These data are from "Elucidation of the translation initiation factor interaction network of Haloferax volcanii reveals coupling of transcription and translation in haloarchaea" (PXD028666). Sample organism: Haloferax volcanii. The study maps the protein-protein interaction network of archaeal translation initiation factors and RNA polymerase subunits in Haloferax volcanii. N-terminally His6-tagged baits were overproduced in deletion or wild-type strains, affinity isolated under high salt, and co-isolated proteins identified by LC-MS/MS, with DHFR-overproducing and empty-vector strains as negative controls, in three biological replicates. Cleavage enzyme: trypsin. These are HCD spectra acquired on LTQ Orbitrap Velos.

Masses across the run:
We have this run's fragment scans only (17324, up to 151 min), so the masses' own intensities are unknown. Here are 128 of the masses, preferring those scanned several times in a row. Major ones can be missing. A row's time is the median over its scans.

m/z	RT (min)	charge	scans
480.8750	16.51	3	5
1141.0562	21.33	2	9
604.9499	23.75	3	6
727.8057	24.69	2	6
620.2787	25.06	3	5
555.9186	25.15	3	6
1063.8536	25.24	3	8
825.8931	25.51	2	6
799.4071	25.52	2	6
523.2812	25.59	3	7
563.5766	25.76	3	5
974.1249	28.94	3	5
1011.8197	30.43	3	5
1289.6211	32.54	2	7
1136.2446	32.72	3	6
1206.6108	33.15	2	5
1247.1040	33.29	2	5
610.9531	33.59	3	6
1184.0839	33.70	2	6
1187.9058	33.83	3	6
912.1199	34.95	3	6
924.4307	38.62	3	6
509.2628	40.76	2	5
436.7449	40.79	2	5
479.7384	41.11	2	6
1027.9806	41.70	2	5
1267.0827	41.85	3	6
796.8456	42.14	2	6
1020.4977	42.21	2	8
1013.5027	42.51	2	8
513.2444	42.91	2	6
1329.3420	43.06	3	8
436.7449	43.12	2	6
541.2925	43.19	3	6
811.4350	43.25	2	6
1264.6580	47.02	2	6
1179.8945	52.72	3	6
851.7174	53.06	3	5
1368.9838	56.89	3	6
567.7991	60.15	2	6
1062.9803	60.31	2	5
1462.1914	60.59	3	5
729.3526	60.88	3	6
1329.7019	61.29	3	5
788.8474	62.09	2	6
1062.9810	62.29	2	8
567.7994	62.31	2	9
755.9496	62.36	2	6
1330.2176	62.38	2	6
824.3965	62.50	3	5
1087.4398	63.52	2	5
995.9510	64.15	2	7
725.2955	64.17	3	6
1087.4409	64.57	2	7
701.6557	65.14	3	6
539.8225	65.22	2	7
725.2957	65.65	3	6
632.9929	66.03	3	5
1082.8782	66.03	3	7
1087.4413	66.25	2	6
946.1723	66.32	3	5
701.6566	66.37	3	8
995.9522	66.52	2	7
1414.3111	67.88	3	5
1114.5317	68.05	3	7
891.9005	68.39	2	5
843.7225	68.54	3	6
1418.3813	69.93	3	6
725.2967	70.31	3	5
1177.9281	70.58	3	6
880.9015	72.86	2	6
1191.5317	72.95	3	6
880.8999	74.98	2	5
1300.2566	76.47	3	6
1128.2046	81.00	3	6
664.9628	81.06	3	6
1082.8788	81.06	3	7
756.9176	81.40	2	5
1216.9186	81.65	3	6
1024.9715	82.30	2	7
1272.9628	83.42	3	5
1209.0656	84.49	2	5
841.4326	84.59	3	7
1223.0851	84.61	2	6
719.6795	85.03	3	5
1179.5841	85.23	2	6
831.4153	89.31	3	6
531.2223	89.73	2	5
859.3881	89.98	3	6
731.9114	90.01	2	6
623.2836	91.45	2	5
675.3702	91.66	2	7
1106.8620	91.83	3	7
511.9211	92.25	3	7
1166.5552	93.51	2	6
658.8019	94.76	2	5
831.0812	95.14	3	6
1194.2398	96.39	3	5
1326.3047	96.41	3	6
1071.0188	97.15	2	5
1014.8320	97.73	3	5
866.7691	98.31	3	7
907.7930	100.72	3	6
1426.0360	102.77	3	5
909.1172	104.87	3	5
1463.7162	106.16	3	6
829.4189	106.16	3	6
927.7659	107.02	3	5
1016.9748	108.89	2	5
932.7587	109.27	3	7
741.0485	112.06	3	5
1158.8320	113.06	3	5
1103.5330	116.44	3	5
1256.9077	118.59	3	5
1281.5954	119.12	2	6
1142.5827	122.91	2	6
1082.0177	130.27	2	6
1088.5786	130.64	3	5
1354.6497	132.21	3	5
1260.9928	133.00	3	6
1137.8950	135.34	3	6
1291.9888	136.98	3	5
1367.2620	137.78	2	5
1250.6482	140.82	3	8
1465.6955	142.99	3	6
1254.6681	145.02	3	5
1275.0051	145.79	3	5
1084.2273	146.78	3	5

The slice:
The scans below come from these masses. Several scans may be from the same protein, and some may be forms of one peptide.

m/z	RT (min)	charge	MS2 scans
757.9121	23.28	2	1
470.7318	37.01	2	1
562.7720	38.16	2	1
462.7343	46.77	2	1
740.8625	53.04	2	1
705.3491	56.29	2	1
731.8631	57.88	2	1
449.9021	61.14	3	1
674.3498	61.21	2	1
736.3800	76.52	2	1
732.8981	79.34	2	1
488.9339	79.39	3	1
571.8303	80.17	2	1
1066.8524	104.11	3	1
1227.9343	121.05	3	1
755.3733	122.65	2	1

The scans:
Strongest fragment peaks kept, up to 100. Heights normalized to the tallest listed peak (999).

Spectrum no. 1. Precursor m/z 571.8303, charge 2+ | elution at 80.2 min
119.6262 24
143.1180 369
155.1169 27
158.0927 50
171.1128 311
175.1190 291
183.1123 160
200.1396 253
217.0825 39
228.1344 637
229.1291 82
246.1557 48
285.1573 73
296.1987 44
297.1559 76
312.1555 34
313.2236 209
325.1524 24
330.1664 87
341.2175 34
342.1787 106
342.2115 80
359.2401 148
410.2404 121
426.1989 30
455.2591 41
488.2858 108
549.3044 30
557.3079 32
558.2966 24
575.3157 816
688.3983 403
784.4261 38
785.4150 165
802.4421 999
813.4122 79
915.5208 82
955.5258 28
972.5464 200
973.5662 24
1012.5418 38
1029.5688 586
Ions assigned:
175.1190: y1 +R
246.1557: y2 +A
359.2401: y3 +L
488.2858: y4 +E
575.3157: y5 +S
688.3983: y6 +I
802.4421: y7 +N
915.5208: y8 +I
972.5464: y9 +G
1029.5688: y10 +G
171.1128: b2 +LG
228.1344: b3 +G
341.2175: b4 +I
455.2591: b5 +N
784.4261: b8 +ISE
158.0927: y1-NH3
229.1291: y2-NH3
342.2115: y3-NH3
557.3079: y5-H2O
785.4150: y7-NH3
955.5258: y9-NH3
1012.5418: y10-NH3
143.1180: a2
200.1396: a3
313.2236: a4
217.0825: internal SE
285.1573: internal GIN
312.1555: internal ISE-H2O
330.1664: internal ISE
342.1787: internal GGIN
Call: LGGINISELAR (confident)
Protein: Uncharacterized protein (JK351_18765, A0A8T5CJV5)

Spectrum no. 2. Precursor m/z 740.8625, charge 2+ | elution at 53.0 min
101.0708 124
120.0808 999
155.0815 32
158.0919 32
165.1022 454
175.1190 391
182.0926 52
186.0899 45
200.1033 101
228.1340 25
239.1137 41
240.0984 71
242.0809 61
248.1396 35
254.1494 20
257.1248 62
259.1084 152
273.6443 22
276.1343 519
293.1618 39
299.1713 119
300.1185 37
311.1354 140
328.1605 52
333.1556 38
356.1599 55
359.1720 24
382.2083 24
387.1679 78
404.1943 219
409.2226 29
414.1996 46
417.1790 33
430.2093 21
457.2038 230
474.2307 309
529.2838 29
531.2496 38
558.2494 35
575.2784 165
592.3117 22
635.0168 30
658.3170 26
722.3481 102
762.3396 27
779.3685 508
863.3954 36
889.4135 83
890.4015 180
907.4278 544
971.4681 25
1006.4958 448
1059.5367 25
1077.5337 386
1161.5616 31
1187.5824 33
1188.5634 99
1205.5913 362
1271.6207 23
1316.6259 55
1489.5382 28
Ions assigned:
175.1190: y1 +R
474.2307: y4 +PSD
575.2784: y5 +T
722.3481: y6 +F
779.3685: y7 +G
907.4278: y8 +Q
1006.4958: y9 +V
1077.5337: y10 +A
1205.5913: y11 +Q
276.1343: b2 +FQ
404.1943: b3 +Q
158.0919: y1-NH3
457.2038: y4-NH3
558.2494: y5-NH3
762.3396: y7-NH3
890.4015: y8-NH3
1187.5824: y11-H2O
1188.5634: y11-NH3
1316.6259: y12-NH3
658.3170: y12-H2O^2+
259.1084: b2-NH3
387.1679: b3-NH3
889.4135: b8-NH3
248.1396: a2
200.1033: internal QA
228.1340: internal VQ
257.1248: internal QQ
299.1713: internal QAV
300.1185: internal PSD
328.1605: internal QQA
333.1556: internal QGF
101.0708: immonium Q
120.0808: immonium F
Call: FQQAVQGFTPSDR (confident)
Protein: Amidohydrolase (JK351_18195, A0A8T5CFY2)

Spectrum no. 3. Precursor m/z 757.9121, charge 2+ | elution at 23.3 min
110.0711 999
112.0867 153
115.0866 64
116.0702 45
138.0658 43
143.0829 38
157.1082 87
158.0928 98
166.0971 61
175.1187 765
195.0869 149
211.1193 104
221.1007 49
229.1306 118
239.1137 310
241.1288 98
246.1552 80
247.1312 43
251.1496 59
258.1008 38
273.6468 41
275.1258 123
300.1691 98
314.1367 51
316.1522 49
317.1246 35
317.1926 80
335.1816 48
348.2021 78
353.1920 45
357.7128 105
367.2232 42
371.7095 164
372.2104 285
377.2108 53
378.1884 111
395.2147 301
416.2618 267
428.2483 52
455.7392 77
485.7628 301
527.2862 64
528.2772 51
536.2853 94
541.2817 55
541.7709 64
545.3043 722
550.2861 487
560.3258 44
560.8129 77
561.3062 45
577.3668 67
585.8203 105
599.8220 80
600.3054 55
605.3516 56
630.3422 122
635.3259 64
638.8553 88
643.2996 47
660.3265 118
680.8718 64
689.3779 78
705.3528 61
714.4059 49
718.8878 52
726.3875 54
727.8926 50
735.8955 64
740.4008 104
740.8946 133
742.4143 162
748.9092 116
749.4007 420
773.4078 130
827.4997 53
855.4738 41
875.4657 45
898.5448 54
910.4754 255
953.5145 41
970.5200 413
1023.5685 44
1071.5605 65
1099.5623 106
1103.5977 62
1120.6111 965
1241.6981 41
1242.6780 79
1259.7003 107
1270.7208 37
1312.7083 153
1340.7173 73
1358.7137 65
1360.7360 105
Ions assigned:
175.1187: y1 +R
246.1552: y2 +A
317.1926: y3 +A
416.2618: y4 +V
545.3043: y5 +E
660.3265: y6 +D
773.4078: y7 +I
910.4754: y8 +H
455.7392: y8^2+
1023.5685: y9 +I
1120.6111: y10 +P
560.8129: y10^2+
638.8553: y11^2+ +R
689.3779: y12^2+ +T
239.1137: b2 +HT
395.2147: b3 +R
605.3516: b5 +PI
742.4143: b6 +H
371.7095: b6^2+
428.2483: b7^2+ +I
970.5200: b8 +D
485.7628: b8^2+
1099.5623: b9 +E
550.2861: b9^2+
599.8220: b10^2+ +V
1340.7173: b12 +AA
157.1082: y1-H2O
158.0928: y1-NH3
229.1306: y2-NH3
300.1691: y3-NH3
527.2862: y5-H2O
528.2772: y5-NH3
643.2996: y6-NH3
1103.5977: y10-NH3
1259.7003: y11-NH3
630.3422: y11-NH3^2+
1360.7360: y12-NH3
680.8718: y12-NH3^2+
221.1007: b2-H2O
377.2108: b3-H2O
378.1884: b3-NH3
541.2817: b9-H2O^2+
541.7709: b9-NH3^2+
211.1193: a2
367.2232: a3
1312.7083: a12
748.9092: prec-H2O^2+
749.4007: prec-NH3^2+
115.0866: internal AA-CO
143.0829: internal AA
251.1496: internal IH
348.2021: internal PIH
705.3528: internal PIHIDE
110.0711: immonium H
112.0867: immonium R-NH3
Call: HTRPIHIDEVAAR (confident)
Protein: Amidohydrolase (JK351_18195, A0A8T5CFY2)

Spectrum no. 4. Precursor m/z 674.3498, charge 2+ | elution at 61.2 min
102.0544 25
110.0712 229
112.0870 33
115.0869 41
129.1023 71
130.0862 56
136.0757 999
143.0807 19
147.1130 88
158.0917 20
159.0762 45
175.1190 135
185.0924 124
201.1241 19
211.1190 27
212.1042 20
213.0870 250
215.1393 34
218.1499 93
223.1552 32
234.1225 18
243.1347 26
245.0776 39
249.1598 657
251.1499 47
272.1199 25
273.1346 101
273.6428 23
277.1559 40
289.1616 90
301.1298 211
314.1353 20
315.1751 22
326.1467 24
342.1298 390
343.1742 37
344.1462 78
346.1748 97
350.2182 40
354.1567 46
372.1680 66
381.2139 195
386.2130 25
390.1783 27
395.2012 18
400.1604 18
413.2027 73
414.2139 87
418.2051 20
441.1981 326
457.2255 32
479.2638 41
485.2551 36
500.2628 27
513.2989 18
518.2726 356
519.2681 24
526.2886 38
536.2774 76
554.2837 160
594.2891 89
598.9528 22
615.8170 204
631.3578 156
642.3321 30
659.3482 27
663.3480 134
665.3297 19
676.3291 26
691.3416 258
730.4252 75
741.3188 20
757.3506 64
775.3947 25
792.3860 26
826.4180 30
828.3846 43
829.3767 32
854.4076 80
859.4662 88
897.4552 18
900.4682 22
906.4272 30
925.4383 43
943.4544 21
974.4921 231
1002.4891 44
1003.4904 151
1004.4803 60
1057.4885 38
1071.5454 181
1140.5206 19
Ions assigned:
147.1130: y1 +K
218.1499: y2 +A
381.2139: y3 +Y
518.2726: y4 +H
631.3578: y5 +I
730.4252: y6 +V
859.4662: y7 +E
974.4921: y8 +D
1071.5454: y9 +P
536.2774: y9^2+
277.1559: b2 +YI
129.1023: y1-H2O
130.0862: y1-NH3
201.1241: y2-NH3
500.2628: y4-H2O
249.1598: a2
185.0924: internal PD-CO
213.0870: internal PD
223.1552: internal IH-CO
245.0776: internal DE
251.1499: internal IH
273.1346: internal HY-CO
301.1298: internal HY
342.1298: internal PDE
344.1462: internal DEV
350.2182: internal VIH
372.1680: internal HYA
414.2139: internal IHY
441.1981: internal PDEV
479.2638: internal EVIH
554.2837: internal PDEVI
691.3416: internal PDEVIH
102.0544: immonium E
110.0712: immonium H
136.0757: immonium Y
Call: YIPDEVIHYAK (confident)
Protein: Amidohydrolase (JK351_18195, A0A8T5CFY2)

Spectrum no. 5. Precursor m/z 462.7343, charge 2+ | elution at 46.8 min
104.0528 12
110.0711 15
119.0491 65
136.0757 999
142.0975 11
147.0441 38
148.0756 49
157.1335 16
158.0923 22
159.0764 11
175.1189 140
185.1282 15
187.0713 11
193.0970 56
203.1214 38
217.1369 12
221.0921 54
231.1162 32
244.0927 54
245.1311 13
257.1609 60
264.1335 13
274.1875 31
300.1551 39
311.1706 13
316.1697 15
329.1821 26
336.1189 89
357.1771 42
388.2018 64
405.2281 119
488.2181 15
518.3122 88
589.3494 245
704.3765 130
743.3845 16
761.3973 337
Ions assigned:
175.1189: y1 +R
274.1875: y2 +V
405.2281: y3 +M
518.3122: y4 +I
589.3494: y5 +A
704.3765: y6 +D
761.3973: y7 +G
221.0921: b2 +YG
336.1189: b3 +D
158.0923: y1-NH3
257.1609: y2-NH3
388.2018: y3-NH3
743.3845: y7-H2O
193.0970: a2
157.1335: internal AI-CO
159.0764: internal DA-CO
185.1282: internal AI
187.0713: internal DA
203.1214: internal MV-CO
217.1369: internal IM-CO
231.1162: internal MV
244.0927: internal GDA
245.1311: internal IM
300.1551: internal DAI
316.1697: internal AIM
357.1771: internal GDAI
104.0528: immonium M
136.0757: immonium Y
Call: YGDAIMVR (confident)
Protein: Ornithine carbamoyltransferase (argF, A0A8T5C211)

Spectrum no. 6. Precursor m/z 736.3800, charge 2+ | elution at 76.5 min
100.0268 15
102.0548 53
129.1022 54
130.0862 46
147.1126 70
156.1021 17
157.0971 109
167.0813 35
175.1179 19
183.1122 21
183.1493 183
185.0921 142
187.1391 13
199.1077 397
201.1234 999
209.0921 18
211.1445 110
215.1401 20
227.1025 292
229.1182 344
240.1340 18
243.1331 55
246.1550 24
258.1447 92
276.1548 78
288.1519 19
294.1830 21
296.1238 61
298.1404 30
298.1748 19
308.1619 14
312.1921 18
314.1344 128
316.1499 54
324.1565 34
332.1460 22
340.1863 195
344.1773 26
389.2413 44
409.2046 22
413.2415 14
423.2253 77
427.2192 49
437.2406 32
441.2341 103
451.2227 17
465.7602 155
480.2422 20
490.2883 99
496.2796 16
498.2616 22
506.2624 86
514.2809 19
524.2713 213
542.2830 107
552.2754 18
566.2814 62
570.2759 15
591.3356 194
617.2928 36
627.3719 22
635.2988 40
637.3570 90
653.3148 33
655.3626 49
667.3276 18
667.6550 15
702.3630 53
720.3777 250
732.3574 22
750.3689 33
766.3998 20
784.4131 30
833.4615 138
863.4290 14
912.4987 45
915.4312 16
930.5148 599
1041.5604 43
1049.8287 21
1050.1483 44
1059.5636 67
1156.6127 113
Ions assigned:
147.1126: y1 +K
276.1548: y2 +E
389.2413: y3 +I
490.2883: y4 +T
591.3356: y5 +T
720.3777: y6 +E
833.4615: y7 +I
930.5148: y8 +P
465.7602: y8^2+
1059.5636: y9 +E
1156.6127: y10 +P
229.1182: b2 +DL
316.1499: b3 +S
129.1022: y1-H2O
130.0862: y1-NH3
258.1447: y2-H2O
702.3630: y6-H2O
912.4987: y8-H2O
298.1404: b3-H2O
201.1234: a2
288.1519: a3
157.0971: internal SP-CO
167.0813: internal SP-H2O
183.1493: internal PI-CO
185.0921: internal SP
199.1077: internal PE-CO
209.0921: internal PE-H2O
211.1445: internal PI
215.1401: internal TI
227.1025: internal PE
243.1331: internal IE
296.1238: internal SPE-H2O
298.1748: internal LSP
314.1344: internal SPE
324.1565: internal PEP
332.1460: internal ETT
340.1863: internal EPI
427.2192: internal LSPE
437.2406: internal PEPI
441.2341: internal PIET
542.2830: internal PIETT
566.2814: internal PEPIE
655.3626: internal PIETTI
667.3276: internal PEPIET
102.0548: immonium E
Call: DLSPEPIETTIEK (confident)
Protein: Amidohydrolase (JK351_18195, A0A8T5CFY2)

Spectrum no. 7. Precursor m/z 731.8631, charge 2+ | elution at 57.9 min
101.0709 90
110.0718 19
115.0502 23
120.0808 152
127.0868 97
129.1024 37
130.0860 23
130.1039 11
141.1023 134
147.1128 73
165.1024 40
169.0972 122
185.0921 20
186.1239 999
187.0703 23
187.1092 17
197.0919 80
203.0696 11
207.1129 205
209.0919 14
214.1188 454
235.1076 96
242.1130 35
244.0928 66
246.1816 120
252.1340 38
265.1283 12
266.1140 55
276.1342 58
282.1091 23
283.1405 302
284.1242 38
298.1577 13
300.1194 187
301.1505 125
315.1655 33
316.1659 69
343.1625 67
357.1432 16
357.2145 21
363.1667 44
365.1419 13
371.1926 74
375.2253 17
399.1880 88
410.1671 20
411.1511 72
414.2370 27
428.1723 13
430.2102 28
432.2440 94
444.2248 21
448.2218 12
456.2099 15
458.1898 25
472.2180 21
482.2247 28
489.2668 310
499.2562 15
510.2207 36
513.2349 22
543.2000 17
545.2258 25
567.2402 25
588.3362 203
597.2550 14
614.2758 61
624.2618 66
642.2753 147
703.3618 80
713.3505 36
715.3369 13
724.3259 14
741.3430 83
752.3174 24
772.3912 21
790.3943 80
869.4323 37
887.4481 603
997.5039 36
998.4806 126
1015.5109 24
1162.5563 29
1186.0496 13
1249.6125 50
Ions assigned: no ion series assigned
Call: no peptide assigned

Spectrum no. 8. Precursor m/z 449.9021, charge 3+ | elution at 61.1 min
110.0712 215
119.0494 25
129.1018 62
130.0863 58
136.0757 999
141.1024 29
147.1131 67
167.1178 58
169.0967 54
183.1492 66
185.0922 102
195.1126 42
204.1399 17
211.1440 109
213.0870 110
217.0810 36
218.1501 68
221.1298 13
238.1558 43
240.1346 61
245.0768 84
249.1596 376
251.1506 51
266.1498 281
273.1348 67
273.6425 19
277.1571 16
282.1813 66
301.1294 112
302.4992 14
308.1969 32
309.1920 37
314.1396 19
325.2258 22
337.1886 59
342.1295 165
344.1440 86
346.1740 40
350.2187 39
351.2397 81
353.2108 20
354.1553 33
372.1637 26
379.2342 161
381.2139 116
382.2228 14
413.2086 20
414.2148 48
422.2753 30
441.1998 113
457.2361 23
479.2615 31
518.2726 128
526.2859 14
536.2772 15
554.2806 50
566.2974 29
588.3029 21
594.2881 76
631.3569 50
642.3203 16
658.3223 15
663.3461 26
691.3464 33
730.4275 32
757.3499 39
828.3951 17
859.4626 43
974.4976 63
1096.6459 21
The same neutral mass as scan 4, in a different charge state and at about the same time. The peaks in common include scan 4's y2, y3, y4, y5, y6, y7, y8 and y9^2+.
Ions assigned:
147.1131: y1 +K
218.1501: y2 +A
381.2139: y3 +Y
518.2726: y4 +H
631.3569: y5 +I
730.4275: y6 +V
859.4626: y7 +E
974.4976: y8 +D
536.2772: y9^2+ +P
277.1571: b2 +YI
129.1018: y1-H2O
130.0863: y1-NH3
249.1596: a2
183.1492: internal IP-CO
185.0922: internal PD-CO
211.1440: internal IP
213.0870: internal PD
217.0810: internal DE-CO
245.0768: internal DE
251.1506: internal IH
273.1348: internal HY-CO
301.1294: internal HY
342.1295: internal PDE
344.1440: internal DEV
350.2187: internal VIH
414.2148: internal IHY
441.1998: internal PDEV
479.2615: internal EVIH
554.2806: internal PDEVI
691.3464: internal PDEVIH
110.0712: immonium H
136.0757: immonium Y
Call: YIPDEVIHYAK (confident)
Protein: Amidohydrolase (JK351_18195, A0A8T5CFY2)

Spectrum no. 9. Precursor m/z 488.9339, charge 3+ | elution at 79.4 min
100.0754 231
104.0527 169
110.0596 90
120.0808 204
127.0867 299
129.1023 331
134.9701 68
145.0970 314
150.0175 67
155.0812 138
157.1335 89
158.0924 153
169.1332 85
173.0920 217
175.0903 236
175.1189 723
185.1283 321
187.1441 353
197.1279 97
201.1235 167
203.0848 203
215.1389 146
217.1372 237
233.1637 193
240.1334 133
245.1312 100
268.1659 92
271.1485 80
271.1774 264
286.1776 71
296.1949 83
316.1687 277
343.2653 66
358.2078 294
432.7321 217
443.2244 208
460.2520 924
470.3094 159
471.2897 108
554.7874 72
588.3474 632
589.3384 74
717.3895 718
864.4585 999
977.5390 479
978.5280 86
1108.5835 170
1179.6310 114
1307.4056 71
Ions assigned:
175.1189: y1 +R
460.2520: y4 +PST
588.3474: y5 +K
717.3895: y6 +E
864.4585: y7 +F
432.7321: y7^2+
977.5390: y8 +L
1108.5835: y9 +M
1179.6310: y10 +A
173.0920: b2 +AT
286.1776: b3 +L
158.0924: y1-NH3
443.2244: y4-NH3
155.0812: b2-H2O
268.1659: b3-H2O
145.0970: a2
157.1335: internal LA-CO
175.0903: internal AM-CO
185.1283: internal LA
187.1441: internal TL-CO
197.1279: internal TL-H2O
203.0848: internal AM
215.1389: internal TL
217.1372: internal ML-CO
245.1312: internal ML
316.1687: internal LAM
104.0527: immonium M
120.0808: immonium F
Call: ATLAMLFEKPSTR (confident)
Protein: Ornithine carbamoyltransferase (argF, A0A8T5C211)

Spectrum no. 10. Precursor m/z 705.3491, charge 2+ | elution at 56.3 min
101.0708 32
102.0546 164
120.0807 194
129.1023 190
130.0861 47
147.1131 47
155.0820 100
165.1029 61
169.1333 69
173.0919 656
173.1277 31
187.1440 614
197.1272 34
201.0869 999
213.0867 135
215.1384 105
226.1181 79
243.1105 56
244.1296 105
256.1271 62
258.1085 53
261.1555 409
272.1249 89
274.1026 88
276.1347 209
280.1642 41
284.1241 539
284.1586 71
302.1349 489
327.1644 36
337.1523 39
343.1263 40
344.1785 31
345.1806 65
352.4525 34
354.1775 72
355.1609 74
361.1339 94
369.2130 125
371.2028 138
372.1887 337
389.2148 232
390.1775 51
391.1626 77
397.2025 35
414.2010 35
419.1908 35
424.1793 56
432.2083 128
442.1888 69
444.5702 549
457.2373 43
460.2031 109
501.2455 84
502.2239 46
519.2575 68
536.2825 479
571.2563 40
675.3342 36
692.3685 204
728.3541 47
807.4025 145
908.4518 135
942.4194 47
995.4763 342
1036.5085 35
Ions assigned:
147.1131: y1 +K
261.1555: y2 +N
389.2148: y3 +Q
536.2825: y4 +F
692.3685: y6 +GV
807.4025: y7 +D
908.4518: y8 +T
995.4763: y9 +S
201.0869: b2 +AE
302.1349: b3 +T
129.1023: y1-H2O
130.0861: y1-NH3
244.1296: y2-NH3
371.2028: y3-H2O
372.1887: y3-NH3
519.2575: y4-NH3
284.1241: b3-H2O
173.0919: a2
187.1440: internal TL-CO
197.1272: internal TL-H2O
215.1384: internal TL
243.1105: internal QN
272.1249: internal DGV
274.1026: internal TDG
276.1347: internal FQ
361.1339: internal STDG
390.1775: internal FQN
419.1908: internal DGVF
101.0708: immonium Q
102.0546: immonium E
120.0807: immonium F
Call: AETLSTDGVFQNK (confident)
Protein: Uncharacterized protein (JK351_18765, A0A8T5CJV5)

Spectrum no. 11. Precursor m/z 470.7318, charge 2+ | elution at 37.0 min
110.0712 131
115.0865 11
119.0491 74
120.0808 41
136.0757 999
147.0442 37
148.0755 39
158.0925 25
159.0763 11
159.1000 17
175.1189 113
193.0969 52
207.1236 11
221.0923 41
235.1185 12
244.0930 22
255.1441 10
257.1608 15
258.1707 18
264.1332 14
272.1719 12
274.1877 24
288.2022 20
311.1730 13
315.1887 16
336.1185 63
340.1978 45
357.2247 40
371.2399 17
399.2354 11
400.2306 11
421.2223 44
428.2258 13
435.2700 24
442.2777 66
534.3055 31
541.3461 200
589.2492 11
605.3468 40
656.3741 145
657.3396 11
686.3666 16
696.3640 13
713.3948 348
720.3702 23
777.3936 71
Compared with scan 5, this peptide measures about 16.00 Da heavier. Recurring here: scan 5's b2, b3, y1 and y2. Shifted by that mass: that scan's y3 to 421.2223, y4 to 534.3055, y5 to 605.3468, y6 to 720.3702, y7 to 777.3936.
Ions assigned:
175.1189: y1 +R
274.1877: y2 +V
421.2223: y3 +M[Oxidation]
534.3055: y4 +I
605.3468: y5 +A
720.3702: y6 +D
777.3936: y7 +G
221.0923: b2 +YG
336.1185: b3 +D
158.0925: y1-NH3
257.1608: y2-NH3
357.2247: y3-CH4SO
541.3461: y5-CH4SO
656.3741: y6-CH4SO
713.3948: y7-CH4SO
193.0969: a2
244.0930: internal GDA
136.0757: immonium Y
Call: YGDAIM[Oxidation]VR (confident)
Protein: Ornithine carbamoyltransferase (argF, A0A8T5C211)

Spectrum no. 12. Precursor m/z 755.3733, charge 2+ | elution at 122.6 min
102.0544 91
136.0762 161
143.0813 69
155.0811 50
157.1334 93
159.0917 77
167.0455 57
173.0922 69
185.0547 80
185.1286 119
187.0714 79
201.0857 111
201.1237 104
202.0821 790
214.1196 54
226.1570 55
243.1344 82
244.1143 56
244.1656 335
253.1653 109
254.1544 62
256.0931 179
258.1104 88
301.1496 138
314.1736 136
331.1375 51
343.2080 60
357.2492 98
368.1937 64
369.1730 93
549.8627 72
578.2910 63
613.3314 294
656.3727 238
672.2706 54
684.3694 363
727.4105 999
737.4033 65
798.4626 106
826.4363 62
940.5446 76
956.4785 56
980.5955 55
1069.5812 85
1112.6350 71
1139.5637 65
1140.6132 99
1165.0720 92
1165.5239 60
Ions assigned:
244.1656: y2 +PK
357.2492: y3 +L
202.0821: b2 +SN
301.1496: b3 +V
226.1570: y2-H2O
185.0547: b2-NH3
331.1375: internal SGW
136.0762: immonium Y
159.0917: immonium W
Call: SNVYMDLSGWLPK (probable)
Protein: Amidohydrolase (JK351_18195, A0A8T5CFY2)

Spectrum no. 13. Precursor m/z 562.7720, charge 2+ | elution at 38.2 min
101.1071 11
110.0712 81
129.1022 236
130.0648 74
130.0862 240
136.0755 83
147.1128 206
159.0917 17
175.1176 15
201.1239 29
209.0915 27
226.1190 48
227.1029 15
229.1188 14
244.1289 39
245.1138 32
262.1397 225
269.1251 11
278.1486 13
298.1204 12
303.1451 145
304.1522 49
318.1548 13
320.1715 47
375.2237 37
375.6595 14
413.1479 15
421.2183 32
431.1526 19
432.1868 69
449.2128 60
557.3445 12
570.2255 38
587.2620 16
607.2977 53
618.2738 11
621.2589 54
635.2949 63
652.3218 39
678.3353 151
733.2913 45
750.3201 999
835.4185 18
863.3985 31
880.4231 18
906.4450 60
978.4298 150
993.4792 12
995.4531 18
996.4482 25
Ions assigned:
147.1128: y1 +K
262.1397: y2 +D
375.2237: y3 +I
320.1715: b2 +YR
449.2128: b3 +E
635.2949: b4 +W
750.3201: b5 +D
375.6595: b5^2+
863.3985: b6 +I
978.4298: b7 +D
129.1022: y1-H2O
130.0862: y1-NH3
244.1289: y2-H2O
245.1138: y2-NH3
303.1451: b2-NH3
432.1868: b3-NH3
733.2913: b5-NH3
421.2183: a3
607.2977: a4
201.1239: internal DI-CO
229.1188: internal DI
413.1479: internal EWD-H2O
431.1526: internal EWD
101.1071: immonium K
136.0755: immonium Y
159.0917: immonium W
Call: YREWDIDK (confident)
Protein: Amidohydrolase (JK351_18195, A0A8T5CFY2)

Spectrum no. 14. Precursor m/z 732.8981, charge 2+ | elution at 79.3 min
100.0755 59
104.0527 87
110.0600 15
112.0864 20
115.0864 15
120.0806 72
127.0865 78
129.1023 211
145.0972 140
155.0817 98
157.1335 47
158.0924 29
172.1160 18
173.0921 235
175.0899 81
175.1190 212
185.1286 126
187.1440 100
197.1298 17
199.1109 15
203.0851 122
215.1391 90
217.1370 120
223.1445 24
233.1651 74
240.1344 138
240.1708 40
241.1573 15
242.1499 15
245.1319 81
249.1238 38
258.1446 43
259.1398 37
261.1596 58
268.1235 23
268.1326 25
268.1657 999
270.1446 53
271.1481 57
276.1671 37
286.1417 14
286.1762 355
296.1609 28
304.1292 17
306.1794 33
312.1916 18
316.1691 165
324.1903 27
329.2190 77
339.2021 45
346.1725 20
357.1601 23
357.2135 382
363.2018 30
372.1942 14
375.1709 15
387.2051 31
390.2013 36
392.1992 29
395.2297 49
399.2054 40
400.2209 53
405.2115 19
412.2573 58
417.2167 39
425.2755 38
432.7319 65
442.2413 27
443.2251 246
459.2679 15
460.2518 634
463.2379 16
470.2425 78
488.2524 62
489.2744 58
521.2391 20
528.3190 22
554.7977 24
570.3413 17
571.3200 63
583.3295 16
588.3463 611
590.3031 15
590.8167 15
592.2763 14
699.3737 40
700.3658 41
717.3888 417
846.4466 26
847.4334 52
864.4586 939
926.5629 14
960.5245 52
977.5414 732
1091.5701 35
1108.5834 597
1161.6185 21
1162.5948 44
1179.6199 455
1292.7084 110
The same neutral mass as scan 9, at another charge and at about the same time. Recurring here: scan 9's y4, y5, y6, y7, y7^2+, y8, y9 and y10.
Ions assigned:
175.1190: y1 +R
276.1671: y2 +T
363.2018: y3 +S
460.2518: y4 +P
588.3463: y5 +K
717.3888: y6 +E
864.4586: y7 +F
432.7319: y7^2+
977.5414: y8 +L
489.2744: y8^2+
1108.5834: y9 +M
554.7977: y9^2+
1179.6199: y10 +A
1292.7084: y11 +L
173.0921: b2 +AT
286.1762: b3 +L
357.2135: b4 +A
488.2524: b5 +M
158.0924: y1-NH3
259.1398: y2-NH3
346.1725: y3-NH3
442.2413: y4-H2O
443.2251: y4-NH3
570.3413: y5-H2O
571.3200: y5-NH3
699.3737: y6-H2O
700.3658: y6-NH3
846.4466: y7-H2O
847.4334: y7-NH3
1161.6185: y10-H2O
1162.5948: y10-NH3
155.0817: b2-H2O
268.1657: b3-H2O
339.2021: b4-H2O
470.2425: b5-H2O
583.3295: b6-H2O
145.0972: a2
329.2190: a4
157.1335: internal LA-CO
175.0899: internal AM-CO
185.1286: internal LA
187.1440: internal TL-CO
197.1298: internal TL-H2O
203.0851: internal AM
215.1391: internal TL
217.1370: internal ML-CO
233.1651: internal LF-CO
240.1344: internal EK-H2O
245.1319: internal ML
258.1446: internal EK
261.1596: internal LF
286.1417: internal PST
316.1691: internal LAM
372.1942: internal LFE-H2O
387.2051: internal FEK-H2O
390.2013: internal LFE
392.1992: internal MLF
405.2115: internal FEK
417.2167: internal TLAM
463.2379: internal AMLF
521.2391: internal MLFE
104.0527: immonium M
112.0864: immonium R-NH3
120.0806: immonium F
Call: ATLAMLFEKPSTR (confident)
Protein: Ornithine carbamoyltransferase (argF, A0A8T5C211)

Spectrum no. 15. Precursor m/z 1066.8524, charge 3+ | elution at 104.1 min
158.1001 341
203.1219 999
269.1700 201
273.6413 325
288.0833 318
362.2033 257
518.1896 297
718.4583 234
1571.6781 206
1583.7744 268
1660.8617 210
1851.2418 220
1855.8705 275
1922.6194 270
Ions assigned:
362.2033: y4
1855.8705: y19
518.1896: b5
203.1219: a2
288.0833: internal DGD
Call: MVDGDIEGSIVNISSVGAERPFSGQGAYGASK (possible)
Protein: L-rhamnose 1-dehydrogenase (rhcB, A0A8T5C9S1), if the peptide is right

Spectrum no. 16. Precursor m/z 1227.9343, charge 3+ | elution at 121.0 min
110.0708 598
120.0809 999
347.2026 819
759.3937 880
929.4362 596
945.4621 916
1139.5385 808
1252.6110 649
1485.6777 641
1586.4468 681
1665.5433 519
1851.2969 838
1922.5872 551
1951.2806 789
Ions assigned:
347.2026: y3 +TAR
759.3937: y7
945.4621: y9 +GE
1139.5385: y11 +GH
1252.6110: y12 +L
110.0708: immonium H
120.0809: immonium F
Call: VSFETGMTELGGHALFLGPEDIQLGHGEPLSDTAR (possible)
Protein: Ornithine carbamoyltransferase (argF, A0A8T5C211), if the peptide is right

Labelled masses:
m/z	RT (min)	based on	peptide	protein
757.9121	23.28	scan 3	HTRPIHIDEVAAR	Amidohydrolase (A0A8T5CFY2)
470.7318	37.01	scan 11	YGDAIM[Oxidation]VR	argF
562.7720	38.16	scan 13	YREWDIDK	Amidohydrolase (A0A8T5CFY2)
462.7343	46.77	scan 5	YGDAIMVR	argF
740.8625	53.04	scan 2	FQQAVQGFTPSDR	Amidohydrolase (A0A8T5CFY2)
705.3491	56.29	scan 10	AETLSTDGVFQNK	Uncharacterized protein (A0A8T5CJV5)
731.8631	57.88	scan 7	unassigned	-
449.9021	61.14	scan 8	YIPDEVIHYAK	Amidohydrolase (A0A8T5CFY2)
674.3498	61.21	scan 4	YIPDEVIHYAK	Amidohydrolase (A0A8T5CFY2)
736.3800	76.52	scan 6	DLSPEPIETTIEK	Amidohydrolase (A0A8T5CFY2)
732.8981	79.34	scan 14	ATLAMLFEKPSTR	argF
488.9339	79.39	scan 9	ATLAMLFEKPSTR	argF
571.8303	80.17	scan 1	LGGINISELAR	Uncharacterized protein (A0A8T5CJV5)
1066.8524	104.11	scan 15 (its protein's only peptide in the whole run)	MVDGDIEGSIVNISSVGAERPFSGQGAYGASK (uncertain)	rhcB, if the peptide is right (rests on one peptide)
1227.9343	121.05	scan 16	VSFETGMTELGGHALFLGPEDIQLGHGEPLSDTAR (uncertain)	argF, if the peptide is right
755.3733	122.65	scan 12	SNVYMDLSGWLPK	Amidohydrolase (A0A8T5CFY2)

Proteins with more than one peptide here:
- Scans 1 and 10: 2 peptides of Uncharacterized protein (JK351_18765, A0A8T5CJV5). These scans cover residues 27-37 and 91-103 of its 103 residues.
- Scans 2, 3, 4, 6, 8, 12 and 13: 6 peptides of Amidohydrolase (JK351_18195, A0A8T5CFY2). These scans cover residues 34-54, 118-130, 169-181 and 208-231 of its 280 residues.
- Scans 5, 9, 11 and 14: 2 peptides of Ornithine carbamoyltransferase (argF, A0A8T5C211). These scans cover residues 40-52 and 94-101 of its 299 residues. Scan 16 may belong here too.